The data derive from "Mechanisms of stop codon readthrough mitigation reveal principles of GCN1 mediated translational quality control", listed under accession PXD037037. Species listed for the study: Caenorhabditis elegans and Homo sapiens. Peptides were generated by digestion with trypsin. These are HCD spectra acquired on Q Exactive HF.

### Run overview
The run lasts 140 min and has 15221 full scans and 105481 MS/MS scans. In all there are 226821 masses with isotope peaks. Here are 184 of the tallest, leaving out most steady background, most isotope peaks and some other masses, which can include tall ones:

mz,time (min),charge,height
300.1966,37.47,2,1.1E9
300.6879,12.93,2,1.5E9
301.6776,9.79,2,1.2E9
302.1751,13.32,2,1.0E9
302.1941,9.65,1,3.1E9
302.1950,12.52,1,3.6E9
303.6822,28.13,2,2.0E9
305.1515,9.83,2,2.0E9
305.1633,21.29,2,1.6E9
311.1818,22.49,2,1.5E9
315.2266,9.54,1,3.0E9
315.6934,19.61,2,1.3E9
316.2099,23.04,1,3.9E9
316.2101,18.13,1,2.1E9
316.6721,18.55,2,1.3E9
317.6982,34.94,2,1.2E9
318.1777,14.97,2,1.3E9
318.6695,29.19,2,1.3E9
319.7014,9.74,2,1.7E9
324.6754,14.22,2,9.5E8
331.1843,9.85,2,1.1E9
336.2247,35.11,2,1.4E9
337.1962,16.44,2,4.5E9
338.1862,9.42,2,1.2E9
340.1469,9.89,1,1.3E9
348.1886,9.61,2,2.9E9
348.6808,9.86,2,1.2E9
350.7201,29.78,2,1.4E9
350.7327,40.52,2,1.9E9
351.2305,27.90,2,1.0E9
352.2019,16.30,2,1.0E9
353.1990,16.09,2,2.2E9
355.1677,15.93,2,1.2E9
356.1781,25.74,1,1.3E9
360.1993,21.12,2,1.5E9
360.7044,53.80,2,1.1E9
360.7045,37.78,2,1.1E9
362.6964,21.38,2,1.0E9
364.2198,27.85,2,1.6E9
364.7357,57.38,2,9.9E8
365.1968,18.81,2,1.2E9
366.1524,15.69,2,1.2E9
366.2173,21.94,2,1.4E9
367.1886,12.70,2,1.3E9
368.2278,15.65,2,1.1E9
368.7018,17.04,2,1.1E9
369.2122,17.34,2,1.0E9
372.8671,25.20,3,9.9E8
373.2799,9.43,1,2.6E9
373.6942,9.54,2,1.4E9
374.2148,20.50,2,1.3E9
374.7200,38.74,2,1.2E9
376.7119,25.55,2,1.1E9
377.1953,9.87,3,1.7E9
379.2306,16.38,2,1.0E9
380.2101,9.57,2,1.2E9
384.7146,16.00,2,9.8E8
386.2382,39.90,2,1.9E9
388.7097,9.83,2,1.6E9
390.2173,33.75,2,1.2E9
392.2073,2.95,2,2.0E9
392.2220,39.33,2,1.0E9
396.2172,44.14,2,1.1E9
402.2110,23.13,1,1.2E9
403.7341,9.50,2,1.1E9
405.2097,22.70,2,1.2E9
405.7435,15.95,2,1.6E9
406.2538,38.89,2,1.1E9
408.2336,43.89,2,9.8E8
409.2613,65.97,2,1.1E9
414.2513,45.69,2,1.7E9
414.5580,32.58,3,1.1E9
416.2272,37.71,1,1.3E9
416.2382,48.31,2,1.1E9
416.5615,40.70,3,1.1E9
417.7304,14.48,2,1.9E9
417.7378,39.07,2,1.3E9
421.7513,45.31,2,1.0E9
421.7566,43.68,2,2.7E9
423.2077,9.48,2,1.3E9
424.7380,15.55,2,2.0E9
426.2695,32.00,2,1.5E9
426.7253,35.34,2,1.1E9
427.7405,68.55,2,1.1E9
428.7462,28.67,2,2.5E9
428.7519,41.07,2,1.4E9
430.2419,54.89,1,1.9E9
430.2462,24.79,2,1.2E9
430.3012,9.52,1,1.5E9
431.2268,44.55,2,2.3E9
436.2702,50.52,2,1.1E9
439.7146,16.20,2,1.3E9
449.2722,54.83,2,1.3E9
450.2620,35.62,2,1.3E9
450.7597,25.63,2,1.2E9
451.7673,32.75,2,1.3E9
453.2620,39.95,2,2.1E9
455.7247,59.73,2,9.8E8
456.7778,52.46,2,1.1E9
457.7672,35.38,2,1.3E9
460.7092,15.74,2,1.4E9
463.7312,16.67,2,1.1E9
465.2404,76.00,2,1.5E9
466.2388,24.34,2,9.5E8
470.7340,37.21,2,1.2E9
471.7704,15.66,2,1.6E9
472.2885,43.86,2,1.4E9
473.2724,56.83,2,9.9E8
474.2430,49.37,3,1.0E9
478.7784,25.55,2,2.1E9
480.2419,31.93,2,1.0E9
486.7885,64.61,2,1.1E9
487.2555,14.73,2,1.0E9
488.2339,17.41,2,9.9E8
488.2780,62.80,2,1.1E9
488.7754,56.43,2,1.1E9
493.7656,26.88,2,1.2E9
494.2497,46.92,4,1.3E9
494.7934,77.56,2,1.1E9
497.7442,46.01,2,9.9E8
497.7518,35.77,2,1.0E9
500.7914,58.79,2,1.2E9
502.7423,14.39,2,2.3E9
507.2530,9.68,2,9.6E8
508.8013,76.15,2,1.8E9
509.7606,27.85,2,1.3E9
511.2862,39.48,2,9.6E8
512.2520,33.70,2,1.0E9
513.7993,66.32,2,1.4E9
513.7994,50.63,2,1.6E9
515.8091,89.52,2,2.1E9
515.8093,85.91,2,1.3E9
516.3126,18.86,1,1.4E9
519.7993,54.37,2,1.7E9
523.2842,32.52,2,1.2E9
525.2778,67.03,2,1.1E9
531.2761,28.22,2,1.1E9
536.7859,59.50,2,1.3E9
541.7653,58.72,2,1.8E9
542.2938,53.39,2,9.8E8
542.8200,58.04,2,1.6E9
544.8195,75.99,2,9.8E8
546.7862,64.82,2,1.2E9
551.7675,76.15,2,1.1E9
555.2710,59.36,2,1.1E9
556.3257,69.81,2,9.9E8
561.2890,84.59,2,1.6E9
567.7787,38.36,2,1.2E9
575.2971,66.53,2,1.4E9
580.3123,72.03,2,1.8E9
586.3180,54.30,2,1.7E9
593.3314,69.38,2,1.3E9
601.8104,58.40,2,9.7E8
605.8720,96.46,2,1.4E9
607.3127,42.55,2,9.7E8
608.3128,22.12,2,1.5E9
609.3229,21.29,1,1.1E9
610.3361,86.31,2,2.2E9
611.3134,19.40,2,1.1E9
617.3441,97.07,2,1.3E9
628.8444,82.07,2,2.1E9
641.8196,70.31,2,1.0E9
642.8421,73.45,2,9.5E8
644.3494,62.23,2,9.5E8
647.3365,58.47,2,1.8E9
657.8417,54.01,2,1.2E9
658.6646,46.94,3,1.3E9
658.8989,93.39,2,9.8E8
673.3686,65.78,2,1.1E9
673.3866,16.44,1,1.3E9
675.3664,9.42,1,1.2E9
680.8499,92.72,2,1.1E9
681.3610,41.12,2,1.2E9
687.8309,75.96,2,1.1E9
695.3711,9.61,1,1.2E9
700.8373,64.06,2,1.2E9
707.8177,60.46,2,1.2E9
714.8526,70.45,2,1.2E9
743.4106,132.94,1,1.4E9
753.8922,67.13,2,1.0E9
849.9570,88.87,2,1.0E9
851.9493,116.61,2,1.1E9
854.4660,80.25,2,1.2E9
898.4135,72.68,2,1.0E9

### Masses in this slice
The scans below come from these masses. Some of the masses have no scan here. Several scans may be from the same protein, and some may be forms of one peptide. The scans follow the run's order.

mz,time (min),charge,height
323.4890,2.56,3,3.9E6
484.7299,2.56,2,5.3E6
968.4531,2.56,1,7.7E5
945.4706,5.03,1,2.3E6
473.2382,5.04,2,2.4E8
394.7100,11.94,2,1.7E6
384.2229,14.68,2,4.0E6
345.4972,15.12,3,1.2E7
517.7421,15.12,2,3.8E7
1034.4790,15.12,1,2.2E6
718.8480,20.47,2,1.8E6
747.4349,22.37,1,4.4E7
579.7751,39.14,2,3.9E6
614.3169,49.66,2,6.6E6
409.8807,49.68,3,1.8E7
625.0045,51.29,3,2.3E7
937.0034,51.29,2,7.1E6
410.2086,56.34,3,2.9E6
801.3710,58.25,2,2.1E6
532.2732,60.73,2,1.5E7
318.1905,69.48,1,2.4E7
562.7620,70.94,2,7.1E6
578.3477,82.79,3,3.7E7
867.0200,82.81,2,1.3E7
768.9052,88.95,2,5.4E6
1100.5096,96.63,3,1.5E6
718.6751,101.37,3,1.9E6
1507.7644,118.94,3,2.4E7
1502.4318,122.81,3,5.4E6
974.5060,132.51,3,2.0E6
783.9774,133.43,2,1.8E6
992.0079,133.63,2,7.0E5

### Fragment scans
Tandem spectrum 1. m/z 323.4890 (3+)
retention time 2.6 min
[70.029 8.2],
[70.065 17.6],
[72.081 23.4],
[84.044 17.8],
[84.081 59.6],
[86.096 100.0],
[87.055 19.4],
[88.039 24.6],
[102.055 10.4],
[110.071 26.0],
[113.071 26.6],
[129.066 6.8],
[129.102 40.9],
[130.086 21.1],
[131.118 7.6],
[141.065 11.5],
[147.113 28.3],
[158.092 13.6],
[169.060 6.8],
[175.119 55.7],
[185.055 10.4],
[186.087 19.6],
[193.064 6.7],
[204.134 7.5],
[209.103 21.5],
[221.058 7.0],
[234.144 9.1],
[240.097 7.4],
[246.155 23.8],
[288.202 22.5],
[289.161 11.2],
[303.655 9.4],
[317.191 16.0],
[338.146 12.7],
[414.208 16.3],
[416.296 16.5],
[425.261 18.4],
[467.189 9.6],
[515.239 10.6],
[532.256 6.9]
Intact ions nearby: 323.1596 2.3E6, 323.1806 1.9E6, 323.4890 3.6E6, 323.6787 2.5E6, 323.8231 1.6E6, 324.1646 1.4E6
Fragment ions: [(175.119, "y1"), (246.155, "y2"), (317.191, "y3"), (209.103, "b2"), (338.146, "b3"), (467.189, "b4"), (158.092, "y1-NH3"), (414.208, "y4-NH3"), (84.044, "imm. E-H2O"), (87.055, "imm. N"), (102.055, "imm. E"), (110.071, "imm. H")]
Sequences that fit: {"AHEEANAAR": "99%"}

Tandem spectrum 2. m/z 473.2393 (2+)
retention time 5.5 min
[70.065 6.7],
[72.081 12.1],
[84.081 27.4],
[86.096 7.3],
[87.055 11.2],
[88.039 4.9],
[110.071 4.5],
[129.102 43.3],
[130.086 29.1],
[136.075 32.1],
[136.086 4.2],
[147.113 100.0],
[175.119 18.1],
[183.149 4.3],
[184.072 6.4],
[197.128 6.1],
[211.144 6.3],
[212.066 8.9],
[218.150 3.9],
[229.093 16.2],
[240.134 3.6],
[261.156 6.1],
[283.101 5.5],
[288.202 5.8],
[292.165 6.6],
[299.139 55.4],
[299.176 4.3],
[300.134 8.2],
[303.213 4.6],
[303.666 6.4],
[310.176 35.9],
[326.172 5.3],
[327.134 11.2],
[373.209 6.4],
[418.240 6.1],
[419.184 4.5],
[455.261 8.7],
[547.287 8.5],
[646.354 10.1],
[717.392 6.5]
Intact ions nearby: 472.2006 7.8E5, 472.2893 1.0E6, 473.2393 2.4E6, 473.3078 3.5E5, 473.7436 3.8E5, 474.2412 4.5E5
Fragment ions: [(147.113, "y1"), (303.213, "y2"), (418.240, "y3"), (547.287, "y4"), (646.354, "y5"), (717.392, "y6"), (229.093, "b2"), (300.134, "b3"), (129.102, "y1-H2O"), (130.086, "y1-NH3"), (212.066, "b2-NH3"), (283.101, "b3-NH3"), (87.055, "a1"), (72.081, "imm. V"), (84.081, "imm. K-NH3"), (88.039, "imm. D")]
Sequences that fit: {"NNAVEDRK": "99%"}

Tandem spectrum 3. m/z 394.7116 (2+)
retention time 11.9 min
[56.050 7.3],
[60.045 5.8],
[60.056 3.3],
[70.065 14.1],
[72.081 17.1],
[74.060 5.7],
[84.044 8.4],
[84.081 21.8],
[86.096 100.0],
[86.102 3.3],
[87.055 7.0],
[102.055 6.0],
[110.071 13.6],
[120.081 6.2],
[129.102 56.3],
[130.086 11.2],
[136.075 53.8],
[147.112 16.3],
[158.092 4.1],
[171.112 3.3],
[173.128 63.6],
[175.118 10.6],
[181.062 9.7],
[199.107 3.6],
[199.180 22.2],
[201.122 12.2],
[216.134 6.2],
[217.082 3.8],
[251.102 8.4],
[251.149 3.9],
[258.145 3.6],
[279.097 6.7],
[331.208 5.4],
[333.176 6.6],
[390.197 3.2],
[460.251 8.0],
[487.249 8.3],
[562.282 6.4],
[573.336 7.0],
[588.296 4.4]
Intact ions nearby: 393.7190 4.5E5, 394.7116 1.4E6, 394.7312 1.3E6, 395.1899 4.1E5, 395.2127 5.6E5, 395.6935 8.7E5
Fragment ions: [(147.112, "y1"), (390.197, "y3"), (487.249, "y4"), (588.296, "y5"), (201.122, "b2"), (129.102, "y1-H2O"), (130.086, "y1-NH3"), (258.145, "y2-H2O"), (60.045, "a1"), (173.128, "a2"), (171.112, "internal-TP-CO"), (199.107, "internal-TP"), (70.065, "imm. P"), (74.060, "imm. T"), (84.044, "imm. E-H2O"), (84.081, "imm. K-NH3"), (86.096, "imm. L/I"), (87.055, "imm. N"), (102.055, "imm. E")]
Sequences that fit: {"SITPNEK": "98%"}

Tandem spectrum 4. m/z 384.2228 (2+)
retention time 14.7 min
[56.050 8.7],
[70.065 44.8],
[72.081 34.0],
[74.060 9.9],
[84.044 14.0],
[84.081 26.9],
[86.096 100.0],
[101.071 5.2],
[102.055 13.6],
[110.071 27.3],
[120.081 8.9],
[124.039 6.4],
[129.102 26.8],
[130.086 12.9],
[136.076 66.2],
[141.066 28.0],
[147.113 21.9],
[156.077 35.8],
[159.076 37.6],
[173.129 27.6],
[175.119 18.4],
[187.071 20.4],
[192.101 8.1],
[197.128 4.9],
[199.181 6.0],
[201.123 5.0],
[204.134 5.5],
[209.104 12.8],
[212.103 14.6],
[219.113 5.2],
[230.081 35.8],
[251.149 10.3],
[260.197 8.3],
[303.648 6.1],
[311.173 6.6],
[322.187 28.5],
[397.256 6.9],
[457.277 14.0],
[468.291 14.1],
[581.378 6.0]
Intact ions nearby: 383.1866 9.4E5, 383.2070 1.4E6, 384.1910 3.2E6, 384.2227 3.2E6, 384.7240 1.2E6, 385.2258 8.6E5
Fragment ions: [(147.113, "y1"), (260.197, "y2"), (397.256, "y3"), (468.291, "y4"), (581.378, "y5"), (187.071, "b2"), (311.173, "b6++"), (129.102, "y1-H2O"), (130.086, "y1-NH3"), (159.076, "a2"), (322.187, "internal-IAH"), (84.044, "imm. E-H2O"), (84.081, "imm. K-NH3"), (86.096, "imm. L/I"), (102.055, "imm. E"), (110.071, "imm. H")]
Sequences that fit: {"GEIAHLK": "90%"}

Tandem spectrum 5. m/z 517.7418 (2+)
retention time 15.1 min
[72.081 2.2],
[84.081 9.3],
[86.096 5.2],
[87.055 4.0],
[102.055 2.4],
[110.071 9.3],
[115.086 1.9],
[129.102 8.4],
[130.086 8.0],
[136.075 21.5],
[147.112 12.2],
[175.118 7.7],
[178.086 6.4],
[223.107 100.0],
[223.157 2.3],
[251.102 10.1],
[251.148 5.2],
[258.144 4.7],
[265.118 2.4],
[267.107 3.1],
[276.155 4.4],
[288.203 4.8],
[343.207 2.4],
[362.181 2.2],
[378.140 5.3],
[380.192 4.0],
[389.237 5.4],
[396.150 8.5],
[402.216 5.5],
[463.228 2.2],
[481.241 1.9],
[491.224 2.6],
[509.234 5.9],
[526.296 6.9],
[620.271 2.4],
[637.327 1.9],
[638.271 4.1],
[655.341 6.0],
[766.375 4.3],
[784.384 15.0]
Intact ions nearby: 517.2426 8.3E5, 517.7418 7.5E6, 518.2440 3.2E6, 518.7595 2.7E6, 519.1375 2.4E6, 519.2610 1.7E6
Fragment ions: [(147.112, "y1"), (276.155, "y2"), (389.237, "y3"), (526.296, "y4"), (655.341, "y5"), (784.384, "y6"), (251.102, "b2"), (129.102, "y1-H2O"), (130.086, "y1-NH3"), (258.144, "y2-H2O"), (637.327, "y5-H2O"), (766.375, "y6-H2O"), (223.107, "a2"), (509.234, "p-NH3++"), (223.157, "internal-HL-CO"), (251.148, "internal-HL"), (267.107, "internal-EH"), (362.181, "internal-EHL-H2O"), (378.140, "internal-EEH-H2O"), (380.192, "internal-EHL"), (396.150, "internal-EEH"), (84.081, "imm. K-NH3"), (86.096, "imm. L/I"), (102.055, "imm. E"), (110.071, "imm. H"), (136.075, "imm. Y")]
Sequences that fit: {"SYEEHLEK": "99%"}

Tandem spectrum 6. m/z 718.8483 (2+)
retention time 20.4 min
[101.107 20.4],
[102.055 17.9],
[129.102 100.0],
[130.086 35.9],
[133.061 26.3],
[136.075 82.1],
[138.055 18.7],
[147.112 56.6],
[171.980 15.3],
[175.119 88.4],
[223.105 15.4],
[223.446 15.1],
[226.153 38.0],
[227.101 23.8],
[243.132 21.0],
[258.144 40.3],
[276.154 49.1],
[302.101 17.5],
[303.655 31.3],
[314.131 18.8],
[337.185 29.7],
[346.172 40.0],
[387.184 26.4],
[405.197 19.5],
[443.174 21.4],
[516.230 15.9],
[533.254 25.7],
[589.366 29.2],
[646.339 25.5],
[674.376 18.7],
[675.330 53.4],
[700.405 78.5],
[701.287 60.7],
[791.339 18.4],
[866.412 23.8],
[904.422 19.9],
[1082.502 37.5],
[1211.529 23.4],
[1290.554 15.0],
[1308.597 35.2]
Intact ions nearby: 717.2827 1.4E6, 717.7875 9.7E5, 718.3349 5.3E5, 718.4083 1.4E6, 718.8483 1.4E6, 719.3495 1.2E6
Fragment ions: [(147.112, "y1"), (276.154, "y2"), (405.197, "y3"), (533.254, "y4"), (646.339, "y5"), (866.412, "y7"), (1082.502, "y9"), (1211.529, "y10"), (1308.597, "y11"), (226.153, "b2"), (129.102, "y1-H2O"), (130.086, "y1-NH3"), (258.144, "y2-H2O"), (387.184, "y3-H2O"), (516.230, "y4-NH3"), (337.185, "b3-H2O"), (101.107, "a1"), (227.101, "internal-PE"), (314.131, "internal-PES"), (443.174, "internal-PESE"), (102.055, "imm. E"), (136.075, "imm. Y")]
Sequences that fit: {"KPESEGYLQEEK": "99%"}

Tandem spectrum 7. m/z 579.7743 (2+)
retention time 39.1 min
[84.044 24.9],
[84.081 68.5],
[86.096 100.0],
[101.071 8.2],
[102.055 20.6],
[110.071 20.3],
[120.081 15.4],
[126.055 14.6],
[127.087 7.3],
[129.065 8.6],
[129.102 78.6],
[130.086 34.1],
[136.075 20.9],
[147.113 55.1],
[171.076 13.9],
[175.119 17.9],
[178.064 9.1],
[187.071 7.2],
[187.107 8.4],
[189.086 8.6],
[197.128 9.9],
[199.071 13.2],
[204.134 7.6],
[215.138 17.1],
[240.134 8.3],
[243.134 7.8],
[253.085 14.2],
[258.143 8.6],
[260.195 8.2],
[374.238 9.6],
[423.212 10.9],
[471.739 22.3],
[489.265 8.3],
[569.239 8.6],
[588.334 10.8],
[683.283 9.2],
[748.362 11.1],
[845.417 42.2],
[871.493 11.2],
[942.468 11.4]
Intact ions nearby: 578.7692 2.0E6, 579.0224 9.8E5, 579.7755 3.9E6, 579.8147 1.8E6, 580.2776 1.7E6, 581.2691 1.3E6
Fragment ions: [(147.113, "y1"), (260.195, "y2"), (374.238, "y3"), (489.265, "y4"), (588.334, "y5"), (748.362, "y6"), (845.417, "y7"), (423.212, "y7++"), (942.468, "y8"), (471.739, "y8++"), (129.102, "y1-H2O"), (130.086, "y1-NH3"), (199.071, "b2-H2O"), (102.055, "a1"), (189.086, "a2"), (569.239, "internal-PPC[Carbamidomethyl]VD"), (683.283, "internal-PPC[Carbamidomethyl]VDN"), (84.044, "imm. E-H2O"), (84.081, "imm. K-NH3"), (86.096, "imm. L/I")]
Sequences that fit: {"ESPPC[Carbamidomethyl]VDNLK": "99%"}

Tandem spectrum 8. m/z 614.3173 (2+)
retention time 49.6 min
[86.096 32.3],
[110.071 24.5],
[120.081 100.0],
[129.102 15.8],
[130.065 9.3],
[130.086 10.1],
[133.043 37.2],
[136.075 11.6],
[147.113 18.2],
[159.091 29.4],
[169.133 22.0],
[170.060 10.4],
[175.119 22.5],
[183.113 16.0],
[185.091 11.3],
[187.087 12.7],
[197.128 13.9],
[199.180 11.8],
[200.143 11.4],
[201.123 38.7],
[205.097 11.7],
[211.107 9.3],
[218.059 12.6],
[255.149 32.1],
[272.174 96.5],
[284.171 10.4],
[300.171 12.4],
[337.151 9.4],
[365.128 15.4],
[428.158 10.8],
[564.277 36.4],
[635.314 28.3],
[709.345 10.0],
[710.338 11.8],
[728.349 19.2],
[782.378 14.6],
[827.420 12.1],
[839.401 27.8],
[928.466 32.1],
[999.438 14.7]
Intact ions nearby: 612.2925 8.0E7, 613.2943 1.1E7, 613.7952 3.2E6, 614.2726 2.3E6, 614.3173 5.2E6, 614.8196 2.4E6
Fragment ions: [(147.113, "y1"), (284.171, "y2"), (728.349, "y6"), (827.420, "y7"), (928.466, "y8"), (300.171, "b2"), (129.102, "y1-H2O"), (130.086, "y1-NH3"), (272.174, "a2"), (86.096, "imm. L/I"), (110.071, "imm. H"), (133.043, "imm. C(cam)"), (159.091, "imm. W")]
Sequences that fit: {"WITVGNC[Carbamidomethyl]LHK": "99%"}

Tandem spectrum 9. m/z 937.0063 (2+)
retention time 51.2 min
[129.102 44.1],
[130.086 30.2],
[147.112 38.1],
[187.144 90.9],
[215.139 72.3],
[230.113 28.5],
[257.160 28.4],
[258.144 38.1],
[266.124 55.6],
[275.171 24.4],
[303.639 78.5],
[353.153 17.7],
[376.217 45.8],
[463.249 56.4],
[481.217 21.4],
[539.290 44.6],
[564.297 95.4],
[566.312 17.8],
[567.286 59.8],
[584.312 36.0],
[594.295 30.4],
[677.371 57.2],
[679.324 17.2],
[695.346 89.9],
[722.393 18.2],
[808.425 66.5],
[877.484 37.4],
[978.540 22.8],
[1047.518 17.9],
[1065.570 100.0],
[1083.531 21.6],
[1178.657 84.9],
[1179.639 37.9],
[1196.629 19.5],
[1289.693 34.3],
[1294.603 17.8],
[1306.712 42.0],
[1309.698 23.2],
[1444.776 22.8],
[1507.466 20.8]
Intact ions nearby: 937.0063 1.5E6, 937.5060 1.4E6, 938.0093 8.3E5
Fragment ions: [(147.112, "y1"), (275.171, "y2"), (376.217, "y3"), (463.249, "y4"), (564.297, "y5"), (677.371, "y6"), (877.484, "y8"), (978.540, "y9"), (1065.570, "y10"), (1178.657, "y11"), (1306.712, "y12"), (722.393, "y13++"), (215.139, "b2"), (567.286, "b5"), (695.346, "b6"), (808.425, "b7"), (1083.531, "b10"), (1196.629, "b11"), (1309.698, "b12"), (129.102, "y1-H2O"), (130.086, "y1-NH3"), (257.160, "y2-H2O"), (258.144, "y2-NH3"), (1289.693, "y12-NH3"), (187.144, "a2"), (539.290, "a5"), (230.113, "internal-TQ"), (266.124, "internal-QH"), (353.153, "internal-SQH")]
Sequences that fit: {"TISQHQISTSIITSTQK": "99%"}

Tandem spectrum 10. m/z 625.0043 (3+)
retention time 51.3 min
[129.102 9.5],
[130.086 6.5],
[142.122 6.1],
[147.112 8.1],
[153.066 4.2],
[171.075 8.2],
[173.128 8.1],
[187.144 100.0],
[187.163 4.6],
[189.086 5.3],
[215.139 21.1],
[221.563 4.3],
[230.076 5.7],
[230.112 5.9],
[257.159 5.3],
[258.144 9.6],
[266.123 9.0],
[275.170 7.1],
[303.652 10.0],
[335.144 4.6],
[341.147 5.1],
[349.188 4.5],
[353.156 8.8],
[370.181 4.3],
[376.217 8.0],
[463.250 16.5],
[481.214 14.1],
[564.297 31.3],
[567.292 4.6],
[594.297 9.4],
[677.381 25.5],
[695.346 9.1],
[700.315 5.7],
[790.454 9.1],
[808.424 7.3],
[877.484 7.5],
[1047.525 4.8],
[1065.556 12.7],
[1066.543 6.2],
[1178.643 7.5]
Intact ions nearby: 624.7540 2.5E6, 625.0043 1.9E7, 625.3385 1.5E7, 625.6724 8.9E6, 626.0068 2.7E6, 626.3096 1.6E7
The same neutral mass as scan 9, in a different charge state and at about the same time. Recurring here: scan 9's y1, y2, y3, y4, y5, y6, y8 and y11.
Fragment ions: [(147.112, "y1"), (275.170, "y2"), (376.217, "y3"), (463.250, "y4"), (564.297, "y5"), (677.381, "y6"), (790.454, "y7"), (877.484, "y8"), (1178.643, "y11"), (215.139, "b2"), (567.292, "b5"), (695.346, "b6"), (808.424, "b7"), (129.102, "y1-H2O"), (130.086, "y1-NH3"), (257.159, "y2-H2O"), (258.144, "y2-NH3"), (187.144, "a2"), (171.075, "internal-ST-H2O"), (189.086, "internal-ST"), (230.112, "internal-TQ"), (266.123, "internal-QH"), (335.144, "internal-SQH-H2O"), (353.156, "internal-SQH"), (481.214, "internal-SQHQ")]
Sequences that fit: {"TISQHQISTSIITSTQK": "99%"}

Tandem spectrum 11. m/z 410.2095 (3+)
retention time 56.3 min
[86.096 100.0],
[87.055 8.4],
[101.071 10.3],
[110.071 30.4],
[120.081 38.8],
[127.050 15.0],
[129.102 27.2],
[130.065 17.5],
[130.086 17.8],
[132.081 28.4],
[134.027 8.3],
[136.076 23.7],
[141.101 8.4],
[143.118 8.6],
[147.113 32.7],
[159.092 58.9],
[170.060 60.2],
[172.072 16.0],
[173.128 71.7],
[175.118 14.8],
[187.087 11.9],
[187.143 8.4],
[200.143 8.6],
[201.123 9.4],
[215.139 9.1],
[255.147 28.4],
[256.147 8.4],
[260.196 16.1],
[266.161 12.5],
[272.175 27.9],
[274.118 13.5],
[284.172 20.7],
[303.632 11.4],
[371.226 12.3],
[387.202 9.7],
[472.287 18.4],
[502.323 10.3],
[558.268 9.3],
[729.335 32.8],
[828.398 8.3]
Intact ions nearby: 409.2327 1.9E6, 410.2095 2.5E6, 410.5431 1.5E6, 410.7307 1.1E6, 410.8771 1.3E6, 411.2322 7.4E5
Relative to scan 8, this peptide measures about 0.99 Da heavier. Shared peaks include that scan's y1 and y2. Moved by the same mass: scan 8's y6 to 729.335, y7 to 828.398.
Fragment ions: [(147.113, "y1"), (284.172, "y2"), (729.335, "y6"), (828.398, "y7"), (129.102, "y1-H2O"), (130.086, "y1-NH3"), (266.161, "y2-H2O"), (272.175, "a2"), (371.226, "internal-ITVG"), (86.096, "imm. L/I"), (110.071, "imm. H"), (159.092, "imm. W")]
Sequences that fit: {"WITVGN[Deamidated]C[Carbamidomethyl]LHK": "60%", "another sequence or form": "40%"}

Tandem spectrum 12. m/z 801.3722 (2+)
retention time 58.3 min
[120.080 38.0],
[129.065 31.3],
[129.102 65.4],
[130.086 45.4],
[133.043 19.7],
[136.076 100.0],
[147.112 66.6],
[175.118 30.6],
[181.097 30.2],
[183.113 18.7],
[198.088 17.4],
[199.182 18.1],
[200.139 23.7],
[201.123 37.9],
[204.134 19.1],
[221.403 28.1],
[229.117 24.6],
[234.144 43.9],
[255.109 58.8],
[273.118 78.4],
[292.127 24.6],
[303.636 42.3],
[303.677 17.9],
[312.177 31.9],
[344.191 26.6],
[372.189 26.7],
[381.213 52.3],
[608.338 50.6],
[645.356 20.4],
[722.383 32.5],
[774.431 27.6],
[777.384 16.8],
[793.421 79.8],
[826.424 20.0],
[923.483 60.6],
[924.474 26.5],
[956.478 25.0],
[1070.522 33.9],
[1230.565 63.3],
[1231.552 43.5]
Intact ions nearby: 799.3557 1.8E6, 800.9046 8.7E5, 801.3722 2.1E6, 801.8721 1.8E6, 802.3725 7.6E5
Fragment ions: [(147.112, "y1"), (234.144, "y2"), (381.213, "y3"), (608.338, "y6"), (722.383, "y7"), (793.421, "y8"), (956.478, "y9"), (1070.522, "y10"), (1230.565, "y11"), (273.118, "b3"), (372.189, "b4"), (129.102, "y1-H2O"), (130.086, "y1-NH3"), (255.109, "b3-H2O"), (344.191, "a4"), (120.080, "imm. F"), (133.043, "imm. C(cam)"), (136.076, "imm. Y")]
Sequences that fit: {"GSQVC[Carbamidomethyl]NYANGGLFSK": "99%"}

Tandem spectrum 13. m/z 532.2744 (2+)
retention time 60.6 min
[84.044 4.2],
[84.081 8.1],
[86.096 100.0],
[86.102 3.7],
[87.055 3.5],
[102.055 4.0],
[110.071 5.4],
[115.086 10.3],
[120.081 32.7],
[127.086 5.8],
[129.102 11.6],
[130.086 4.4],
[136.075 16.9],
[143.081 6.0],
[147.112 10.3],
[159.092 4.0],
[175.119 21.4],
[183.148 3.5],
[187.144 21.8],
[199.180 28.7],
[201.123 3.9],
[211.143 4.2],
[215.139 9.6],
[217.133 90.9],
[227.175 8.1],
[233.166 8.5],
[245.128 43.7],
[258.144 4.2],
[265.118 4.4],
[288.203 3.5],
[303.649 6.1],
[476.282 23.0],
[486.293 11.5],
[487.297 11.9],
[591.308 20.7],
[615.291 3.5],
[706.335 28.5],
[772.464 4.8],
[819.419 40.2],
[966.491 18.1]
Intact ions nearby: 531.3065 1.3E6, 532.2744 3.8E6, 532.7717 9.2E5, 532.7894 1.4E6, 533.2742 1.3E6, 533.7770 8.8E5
Fragment ions: [(175.119, "y1"), (288.203, "y2"), (476.282, "y4"), (591.308, "y5"), (706.335, "y6"), (819.419, "y7"), (966.491, "y8"), (245.128, "b2"), (217.133, "a2"), (187.144, "internal-TL-CO"), (215.139, "internal-TL"), (86.096, "imm. L/I"), (120.081, "imm. F")]
Sequences that fit: {"PFLDDSTLR": "99%"}

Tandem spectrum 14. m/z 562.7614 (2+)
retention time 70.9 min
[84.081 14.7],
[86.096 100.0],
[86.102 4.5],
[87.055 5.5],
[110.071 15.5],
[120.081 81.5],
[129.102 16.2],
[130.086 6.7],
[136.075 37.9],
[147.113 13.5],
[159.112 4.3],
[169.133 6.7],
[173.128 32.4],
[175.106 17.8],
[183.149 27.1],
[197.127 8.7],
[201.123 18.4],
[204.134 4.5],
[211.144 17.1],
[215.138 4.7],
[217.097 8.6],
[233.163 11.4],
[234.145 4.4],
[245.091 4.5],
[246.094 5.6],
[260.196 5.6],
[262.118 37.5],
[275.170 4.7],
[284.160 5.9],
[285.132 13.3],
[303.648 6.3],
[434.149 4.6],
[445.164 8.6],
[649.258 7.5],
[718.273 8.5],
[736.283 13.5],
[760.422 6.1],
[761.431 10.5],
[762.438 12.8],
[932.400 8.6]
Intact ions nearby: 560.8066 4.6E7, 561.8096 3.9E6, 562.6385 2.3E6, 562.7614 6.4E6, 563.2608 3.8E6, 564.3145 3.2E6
Fragment ions: [(175.106, "y2"), (285.132, "b2"), (445.164, "b3"), (649.258, "b5"), (736.283, "b6"), (718.273, "b6-H2O"), (932.400, "b8-H2O"), (173.128, "internal-SI-CO"), (197.127, "internal-IT-H2O"), (201.123, "internal-SI"), (215.138, "internal-IT"), (86.096, "imm. L/I"), (110.071, "imm. H"), (120.081, "imm. F")]
Sequences that fit: {"FHC[Carbamidomethyl]GFSITVG": "99%"}

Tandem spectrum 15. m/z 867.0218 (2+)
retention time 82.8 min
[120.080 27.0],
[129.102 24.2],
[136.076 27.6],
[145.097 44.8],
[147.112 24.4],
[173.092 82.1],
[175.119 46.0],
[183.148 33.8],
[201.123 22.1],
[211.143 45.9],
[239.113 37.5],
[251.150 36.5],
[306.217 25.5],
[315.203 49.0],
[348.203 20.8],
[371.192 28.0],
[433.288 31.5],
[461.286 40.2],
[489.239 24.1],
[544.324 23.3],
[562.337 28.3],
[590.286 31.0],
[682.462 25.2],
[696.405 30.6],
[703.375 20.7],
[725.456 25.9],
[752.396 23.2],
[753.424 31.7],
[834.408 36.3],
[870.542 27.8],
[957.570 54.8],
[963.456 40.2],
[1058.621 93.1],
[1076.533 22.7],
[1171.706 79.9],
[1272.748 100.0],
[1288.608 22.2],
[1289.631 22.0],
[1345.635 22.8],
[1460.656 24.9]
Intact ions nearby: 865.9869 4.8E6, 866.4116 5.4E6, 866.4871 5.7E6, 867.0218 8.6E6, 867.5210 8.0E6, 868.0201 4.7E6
Fragment ions: [(175.119, "y1"), (682.462, "y6"), (870.542, "y8"), (957.570, "y9"), (1058.621, "y10"), (1171.706, "y11"), (1272.748, "y12"), (211.143, "b2"), (461.286, "b4"), (562.337, "b5"), (696.405, "y13-H2O++"), (306.217, "b3-H2O"), (544.324, "b5-H2O"), (183.148, "a2"), (239.113, "internal-HT"), (251.150, "internal-LH"), (348.203, "internal-PLH")]
Sequences that fit: {"LPLHTLTSSTPVVLVR": "99%"}

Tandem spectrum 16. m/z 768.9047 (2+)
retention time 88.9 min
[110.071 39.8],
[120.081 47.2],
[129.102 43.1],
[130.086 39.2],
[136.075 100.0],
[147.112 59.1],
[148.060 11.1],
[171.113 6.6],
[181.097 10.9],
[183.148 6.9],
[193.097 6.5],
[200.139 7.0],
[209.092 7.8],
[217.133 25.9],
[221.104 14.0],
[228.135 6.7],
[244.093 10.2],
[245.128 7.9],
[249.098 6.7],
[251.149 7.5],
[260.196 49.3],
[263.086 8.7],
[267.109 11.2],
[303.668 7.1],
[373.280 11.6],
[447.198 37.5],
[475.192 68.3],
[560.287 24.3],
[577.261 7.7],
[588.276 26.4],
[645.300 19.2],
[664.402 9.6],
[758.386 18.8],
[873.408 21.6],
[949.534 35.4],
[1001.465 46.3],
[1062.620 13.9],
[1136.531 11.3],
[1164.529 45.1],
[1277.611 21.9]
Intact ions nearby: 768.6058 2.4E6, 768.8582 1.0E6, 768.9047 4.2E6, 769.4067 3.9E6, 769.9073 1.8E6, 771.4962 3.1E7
Fragment ions: [(147.112, "y1"), (260.196, "y2"), (373.280, "y3"), (664.402, "y5"), (949.534, "y8"), (1062.620, "y9"), (209.092, "b2"), (475.192, "b4"), (588.276, "b5"), (645.300, "b6"), (758.386, "b7"), (873.408, "b8"), (1001.465, "b9"), (1164.529, "b10"), (1277.611, "b11"), (129.102, "y1-H2O"), (130.086, "y1-NH3"), (181.097, "a2"), (447.198, "a4"), (1136.531, "a10"), (171.113, "internal-LG"), (244.093, "internal-DQ"), (249.098, "internal-EH-H2O"), (251.149, "internal-HL"), (267.109, "internal-EH"), (110.071, "imm. H"), (136.075, "imm. Y")]
Sequences that fit: {"[Gln->pyro-Glu]-QPEHLGLDQYIIK": "99%"}

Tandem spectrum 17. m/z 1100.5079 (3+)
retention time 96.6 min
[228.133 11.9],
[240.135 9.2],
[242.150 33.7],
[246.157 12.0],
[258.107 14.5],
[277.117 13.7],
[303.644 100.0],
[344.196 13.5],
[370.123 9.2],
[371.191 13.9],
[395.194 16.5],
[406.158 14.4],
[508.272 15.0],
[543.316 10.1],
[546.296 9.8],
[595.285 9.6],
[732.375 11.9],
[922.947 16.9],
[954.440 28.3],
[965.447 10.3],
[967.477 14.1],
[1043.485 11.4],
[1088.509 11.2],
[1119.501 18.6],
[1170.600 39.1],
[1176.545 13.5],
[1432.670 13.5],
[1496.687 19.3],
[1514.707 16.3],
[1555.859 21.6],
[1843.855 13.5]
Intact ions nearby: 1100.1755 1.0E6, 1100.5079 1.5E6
Fragment ions: [(395.194, "y3"), (508.272, "y4"), (967.477, "y8"), (1496.687, "y13"), (954.440, "y17++"), (1119.501, "y21++"), (242.150, "b2"), (371.191, "b3"), (277.117, "y2-NH3"), (303.644, "y5-NH3++"), (1432.670, "y13-CH4SO"), (1043.485, "b9-H2O"), (258.107, "internal-QE"), (406.158, "internal-EEF")]
Sequences that fit: {"LQEEFEATLGASDPNSLADDIDKDTDITM[Oxidation]K with an M+1 precursor": "90%"}

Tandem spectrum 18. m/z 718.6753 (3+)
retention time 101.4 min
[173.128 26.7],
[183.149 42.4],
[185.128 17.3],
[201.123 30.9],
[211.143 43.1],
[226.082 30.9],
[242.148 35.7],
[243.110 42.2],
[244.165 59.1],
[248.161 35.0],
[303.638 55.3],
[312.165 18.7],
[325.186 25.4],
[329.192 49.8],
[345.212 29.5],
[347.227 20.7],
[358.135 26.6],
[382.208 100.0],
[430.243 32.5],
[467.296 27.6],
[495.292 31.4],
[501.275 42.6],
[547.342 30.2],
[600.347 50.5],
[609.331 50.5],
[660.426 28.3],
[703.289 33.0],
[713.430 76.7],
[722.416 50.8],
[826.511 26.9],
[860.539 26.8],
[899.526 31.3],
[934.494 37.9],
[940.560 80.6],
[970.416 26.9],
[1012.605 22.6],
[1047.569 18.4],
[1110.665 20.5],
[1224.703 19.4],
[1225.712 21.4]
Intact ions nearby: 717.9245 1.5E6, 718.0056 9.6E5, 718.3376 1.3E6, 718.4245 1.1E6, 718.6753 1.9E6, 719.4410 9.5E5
Fragment ions: none made
Sequences that fit: unknown

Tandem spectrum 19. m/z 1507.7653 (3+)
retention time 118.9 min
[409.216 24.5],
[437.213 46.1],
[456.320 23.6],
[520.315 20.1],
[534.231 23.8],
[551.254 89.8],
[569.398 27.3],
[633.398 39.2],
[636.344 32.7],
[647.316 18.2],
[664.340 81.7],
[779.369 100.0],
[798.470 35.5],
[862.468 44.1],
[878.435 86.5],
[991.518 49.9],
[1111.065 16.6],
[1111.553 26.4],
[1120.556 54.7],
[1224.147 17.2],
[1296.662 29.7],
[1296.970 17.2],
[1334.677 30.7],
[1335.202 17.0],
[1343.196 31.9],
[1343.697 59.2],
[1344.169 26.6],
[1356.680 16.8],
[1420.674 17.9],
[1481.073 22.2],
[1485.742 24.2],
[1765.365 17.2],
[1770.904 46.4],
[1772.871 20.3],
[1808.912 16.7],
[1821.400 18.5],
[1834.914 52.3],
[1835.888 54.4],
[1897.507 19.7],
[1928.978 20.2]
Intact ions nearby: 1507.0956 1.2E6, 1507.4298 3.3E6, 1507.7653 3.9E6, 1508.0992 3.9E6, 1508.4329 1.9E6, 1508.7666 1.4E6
Fragment ions: [(664.340, "y5"), (779.369, "y6"), (878.435, "y7"), (991.518, "y8"), (1356.680, "y24++"), (1821.400, "b32++"), (647.316, "y5-NH3")]
Sequences that fit: {"NLLEM[Oxidation]TFEC[Carbamidomethyl]QNLGKLTTVQIGHDNSGLLAKWLVDC[Carbamidomethyl]VMVR with an M+2 precursor": "45%", "another sequence or form": "55%"}

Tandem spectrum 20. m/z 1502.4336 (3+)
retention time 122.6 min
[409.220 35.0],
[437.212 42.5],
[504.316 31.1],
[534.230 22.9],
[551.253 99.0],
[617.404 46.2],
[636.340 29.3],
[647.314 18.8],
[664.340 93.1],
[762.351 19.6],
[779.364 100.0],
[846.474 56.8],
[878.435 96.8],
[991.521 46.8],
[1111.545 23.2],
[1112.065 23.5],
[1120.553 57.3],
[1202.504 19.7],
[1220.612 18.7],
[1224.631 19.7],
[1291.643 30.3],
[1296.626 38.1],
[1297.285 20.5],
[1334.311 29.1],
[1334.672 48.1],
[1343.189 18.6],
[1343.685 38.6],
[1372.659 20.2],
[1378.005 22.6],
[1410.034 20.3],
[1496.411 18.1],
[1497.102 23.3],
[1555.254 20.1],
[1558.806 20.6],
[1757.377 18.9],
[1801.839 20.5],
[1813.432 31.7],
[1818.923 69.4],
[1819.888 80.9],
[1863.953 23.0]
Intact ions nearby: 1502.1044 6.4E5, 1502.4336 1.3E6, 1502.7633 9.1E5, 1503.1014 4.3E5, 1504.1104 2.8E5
Fragment ions: [(664.340, "y5"), (779.364, "y6"), (878.435, "y7"), (991.521, "y8"), (1813.432, "b32++"), (647.314, "y5-NH3")]
Sequences that fit: {"NLLEMTFEC[Carbamidomethyl]QNLGKLTTVQIGHDNSGLLAKWLVDC[Carbamidomethyl]VMVR with an M+2 precursor": "50%", "another sequence or form": "50%"}

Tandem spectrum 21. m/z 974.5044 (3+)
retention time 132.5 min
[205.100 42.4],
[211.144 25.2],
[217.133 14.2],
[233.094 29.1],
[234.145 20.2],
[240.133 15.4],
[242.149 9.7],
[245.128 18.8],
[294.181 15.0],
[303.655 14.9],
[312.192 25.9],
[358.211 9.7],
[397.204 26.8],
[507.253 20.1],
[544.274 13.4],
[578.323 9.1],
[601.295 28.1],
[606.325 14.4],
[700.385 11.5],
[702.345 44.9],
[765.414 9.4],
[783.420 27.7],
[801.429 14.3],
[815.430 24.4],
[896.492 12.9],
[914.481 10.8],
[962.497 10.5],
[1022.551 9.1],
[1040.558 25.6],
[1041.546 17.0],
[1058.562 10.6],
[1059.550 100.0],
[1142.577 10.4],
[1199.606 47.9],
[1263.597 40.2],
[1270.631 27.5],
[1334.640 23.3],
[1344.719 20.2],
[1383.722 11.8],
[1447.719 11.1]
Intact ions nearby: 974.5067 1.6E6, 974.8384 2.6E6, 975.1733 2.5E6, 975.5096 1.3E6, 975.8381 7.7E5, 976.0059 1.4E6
Fragment ions: [(234.145, "y2"), (397.204, "y3"), (601.295, "y5"), (702.345, "y6"), (815.430, "y7"), (962.497, "y8"), (1059.550, "y9"), (1263.597, "y11"), (1334.640, "y12"), (1447.719, "y13"), (233.094, "b2"), (544.274, "b5"), (1041.546, "y9-H2O"), (1142.577, "y10-CH4SO"), (1199.606, "y11-CH4SO"), (1383.722, "y13-CH4SO"), (205.100, "a2"), (211.144, "internal-PL"), (217.133, "internal-PF-CO"), (242.149, "internal-LAG"), (245.128, "internal-PF"), (294.181, "internal-PLT-H2O"), (312.192, "internal-PLT"), (358.211, "internal-PFL")]
Sequences that fit: {"TMPLTSTSLTIGSLALAGM[Oxidation]PFLTGFYSK": "90%"}

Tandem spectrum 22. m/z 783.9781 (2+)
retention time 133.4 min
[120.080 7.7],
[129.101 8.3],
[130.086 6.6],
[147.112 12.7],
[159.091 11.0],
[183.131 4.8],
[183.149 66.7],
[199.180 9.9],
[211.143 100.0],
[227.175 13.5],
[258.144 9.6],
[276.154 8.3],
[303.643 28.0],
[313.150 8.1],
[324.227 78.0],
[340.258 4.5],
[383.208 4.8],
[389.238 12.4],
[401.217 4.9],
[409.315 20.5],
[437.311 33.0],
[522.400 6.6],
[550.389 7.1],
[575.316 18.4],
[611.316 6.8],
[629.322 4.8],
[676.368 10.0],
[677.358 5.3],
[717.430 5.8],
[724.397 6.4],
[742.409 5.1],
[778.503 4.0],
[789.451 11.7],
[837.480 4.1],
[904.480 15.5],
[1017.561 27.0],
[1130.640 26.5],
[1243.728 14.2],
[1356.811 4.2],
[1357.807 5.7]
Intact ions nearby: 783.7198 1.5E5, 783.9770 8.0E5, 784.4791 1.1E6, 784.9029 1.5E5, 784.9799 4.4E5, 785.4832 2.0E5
Fragment ions: [(147.112, "y1"), (276.154, "y2"), (389.238, "y3"), (575.316, "y4"), (676.368, "y5"), (789.451, "y6"), (904.480, "y7"), (1017.561, "y8"), (1130.640, "y9"), (1243.728, "y10"), (1356.811, "y11"), (211.143, "b2"), (324.227, "b3"), (437.311, "b4"), (550.389, "b5"), (778.503, "b7"), (129.101, "y1-H2O"), (130.086, "y1-NH3"), (258.144, "y2-H2O"), (183.149, "a2"), (409.315, "a4"), (522.400, "a5"), (199.180, "internal-LL-CO"), (227.175, "internal-LL"), (340.258, "internal-LLL"), (383.208, "internal-LTW-H2O"), (401.217, "internal-LTW"), (159.091, "imm. W"), (1357.807, "y11 13C")]
Sequences that fit: {"LPLLLLDLTWLEK": "99%"}

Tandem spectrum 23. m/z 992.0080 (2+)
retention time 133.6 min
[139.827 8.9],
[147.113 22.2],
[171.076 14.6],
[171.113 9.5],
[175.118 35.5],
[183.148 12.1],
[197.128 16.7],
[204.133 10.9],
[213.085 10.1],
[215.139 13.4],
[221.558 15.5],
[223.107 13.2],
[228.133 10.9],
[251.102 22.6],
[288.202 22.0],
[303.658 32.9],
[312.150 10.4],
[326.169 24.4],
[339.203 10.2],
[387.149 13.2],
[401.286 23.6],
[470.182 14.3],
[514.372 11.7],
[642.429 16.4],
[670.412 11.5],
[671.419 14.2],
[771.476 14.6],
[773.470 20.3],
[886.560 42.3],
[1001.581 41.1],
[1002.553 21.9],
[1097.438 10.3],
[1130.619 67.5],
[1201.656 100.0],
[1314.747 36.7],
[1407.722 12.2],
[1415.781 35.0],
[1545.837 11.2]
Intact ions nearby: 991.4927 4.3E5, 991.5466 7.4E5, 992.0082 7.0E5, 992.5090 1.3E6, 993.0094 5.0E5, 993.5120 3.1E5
Fragment ions: [(175.118, "y1"), (288.202, "y2"), (401.286, "y3"), (514.372, "y4"), (642.429, "y5"), (773.470, "y6"), (886.560, "y7"), (1001.581, "y8"), (1130.619, "y9"), (1201.656, "y10"), (1314.747, "y11"), (1415.781, "y12"), (251.102, "b2"), (223.107, "a2"), (197.128, "internal-TL-H2O"), (215.139, "internal-TL")]
Sequences that fit: {"YSSTETLAEDLMQLLIR": "99%"}

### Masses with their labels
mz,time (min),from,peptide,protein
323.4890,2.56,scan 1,AHEEANAAR,PRPF3
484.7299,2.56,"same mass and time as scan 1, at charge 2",AHEEANAAR,PRPF3
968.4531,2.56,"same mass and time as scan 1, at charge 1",AHEEANAAR,PRPF3
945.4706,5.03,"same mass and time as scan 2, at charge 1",NNAVEDRK,CELF1
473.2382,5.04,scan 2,NNAVEDRK,CELF1
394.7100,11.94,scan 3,SITPNEK,MICU1
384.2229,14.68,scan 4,GEIAHLK,CEP55
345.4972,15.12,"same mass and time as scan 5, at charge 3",SYEEHLEK,MRPS15
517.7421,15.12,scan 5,SYEEHLEK,MRPS15
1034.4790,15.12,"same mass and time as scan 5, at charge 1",SYEEHLEK,MRPS15
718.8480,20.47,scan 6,KPESEGYLQEEK,CEP55
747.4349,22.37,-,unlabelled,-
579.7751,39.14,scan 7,ESPPC[Carbamidomethyl]VDNLK,MICU1
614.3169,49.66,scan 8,WITVGNC[Carbamidomethyl]LHK,TMEM11
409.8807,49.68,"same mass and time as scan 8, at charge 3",WITVGNC[Carbamidomethyl]LHK,TMEM11
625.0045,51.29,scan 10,TISQHQISTSIITSTQK,MT-ND5
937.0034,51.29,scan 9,TISQHQISTSIITSTQK,MT-ND5
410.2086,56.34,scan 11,WITVGN[Deamidated]C[Carbamidomethyl]LHK (uncertain),"TMEM11, if the peptide is right"
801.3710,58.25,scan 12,GSQVC[Carbamidomethyl]NYANGGLFSK,MIGA1
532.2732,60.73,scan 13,PFLDDSTLR,PRPF3
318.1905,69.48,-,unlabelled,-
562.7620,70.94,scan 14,FHC[Carbamidomethyl]GFSITVG,TOMM40L
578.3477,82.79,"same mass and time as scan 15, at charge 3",LPLHTLTSSTPVVLVR,TMEM11
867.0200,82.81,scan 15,LPLHTLTSSTPVVLVR,TMEM11
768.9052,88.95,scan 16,[Gln->pyro-Glu]-QPEHLGLDQYIIK,MICU1
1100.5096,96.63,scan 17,LQEEFEATLGASDPNSLADDIDKDTDITM[Oxidation]K with an M+1 precursor,MIGA1
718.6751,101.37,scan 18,unlabelled,-
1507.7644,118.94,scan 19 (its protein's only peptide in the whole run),NLLEM[Oxidation]TFEC[Carbamidomethyl]QNLGKLTTVQIGHDNSGLLAKWLVDC[Carbamidomethyl]VMVR with an M+2 precursor (only a guess),"DENND5B, if the peptide is right (rests on one peptide)"
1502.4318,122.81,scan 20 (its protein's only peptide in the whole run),NLLEMTFEC[Carbamidomethyl]QNLGKLTTVQIGHDNSGLLAKWLVDC[Carbamidomethyl]VMVR with an M+2 precursor (uncertain),"DENND5B, if the peptide is right (rests on one peptide)"
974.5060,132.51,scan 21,TMPLTSTSLTIGSLALAGM[Oxidation]PFLTGFYSK,MT-ND5
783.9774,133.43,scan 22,LPLLLLDLTWLEK,MT-ND5
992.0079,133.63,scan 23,YSSTETLAEDLMQLLIR,MIGA1

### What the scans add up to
- Scans 1 and 13: 2 peptides of U4/U6 small nuclear ribonucleoprotein Prp3 (PRPF3, O43395, Homo sapiens). These scans cover residues 53-61 and 510-518 of its 683 residues.
- Scans 3, 7 and 16: 3 peptides of Calcium uptake protein 1, mitochondrial (MICU1, Q9BPX6, Homo sapiens). These scans cover residues 58-67 and 155-174 of its 476 residues.
- Scans 4 and 6: 2 peptides of Centrosomal protein of 55 kDa (CEP55, Q53EZ4, Homo sapiens). These scans cover residues 32-38 and 222-233 of its 464 residues.
- Scans 8 and 15: 2 peptides of Transmembrane protein 11, mitochondrial (TMEM11, P17152, Homo sapiens). These scans cover residues 74-83 and 146-161 of its 192 residues. Scan 11 may belong here too.
- Scans 9, 10, 21 and 22: 3 peptides of NADH-ubiquinone oxidoreductase chain 5 (MT-ND5, P03915, Homo sapiens). These scans cover residues 365-392, 548-560 and 565-581 of its 603 residues.
- Scans 12, 17 and 23: 3 peptides of Mitoguardin 1 (MIGA1, Q8NAN2, Homo sapiens). These scans cover residues 146-160, 278-307 and 578-594 of its 632 residues.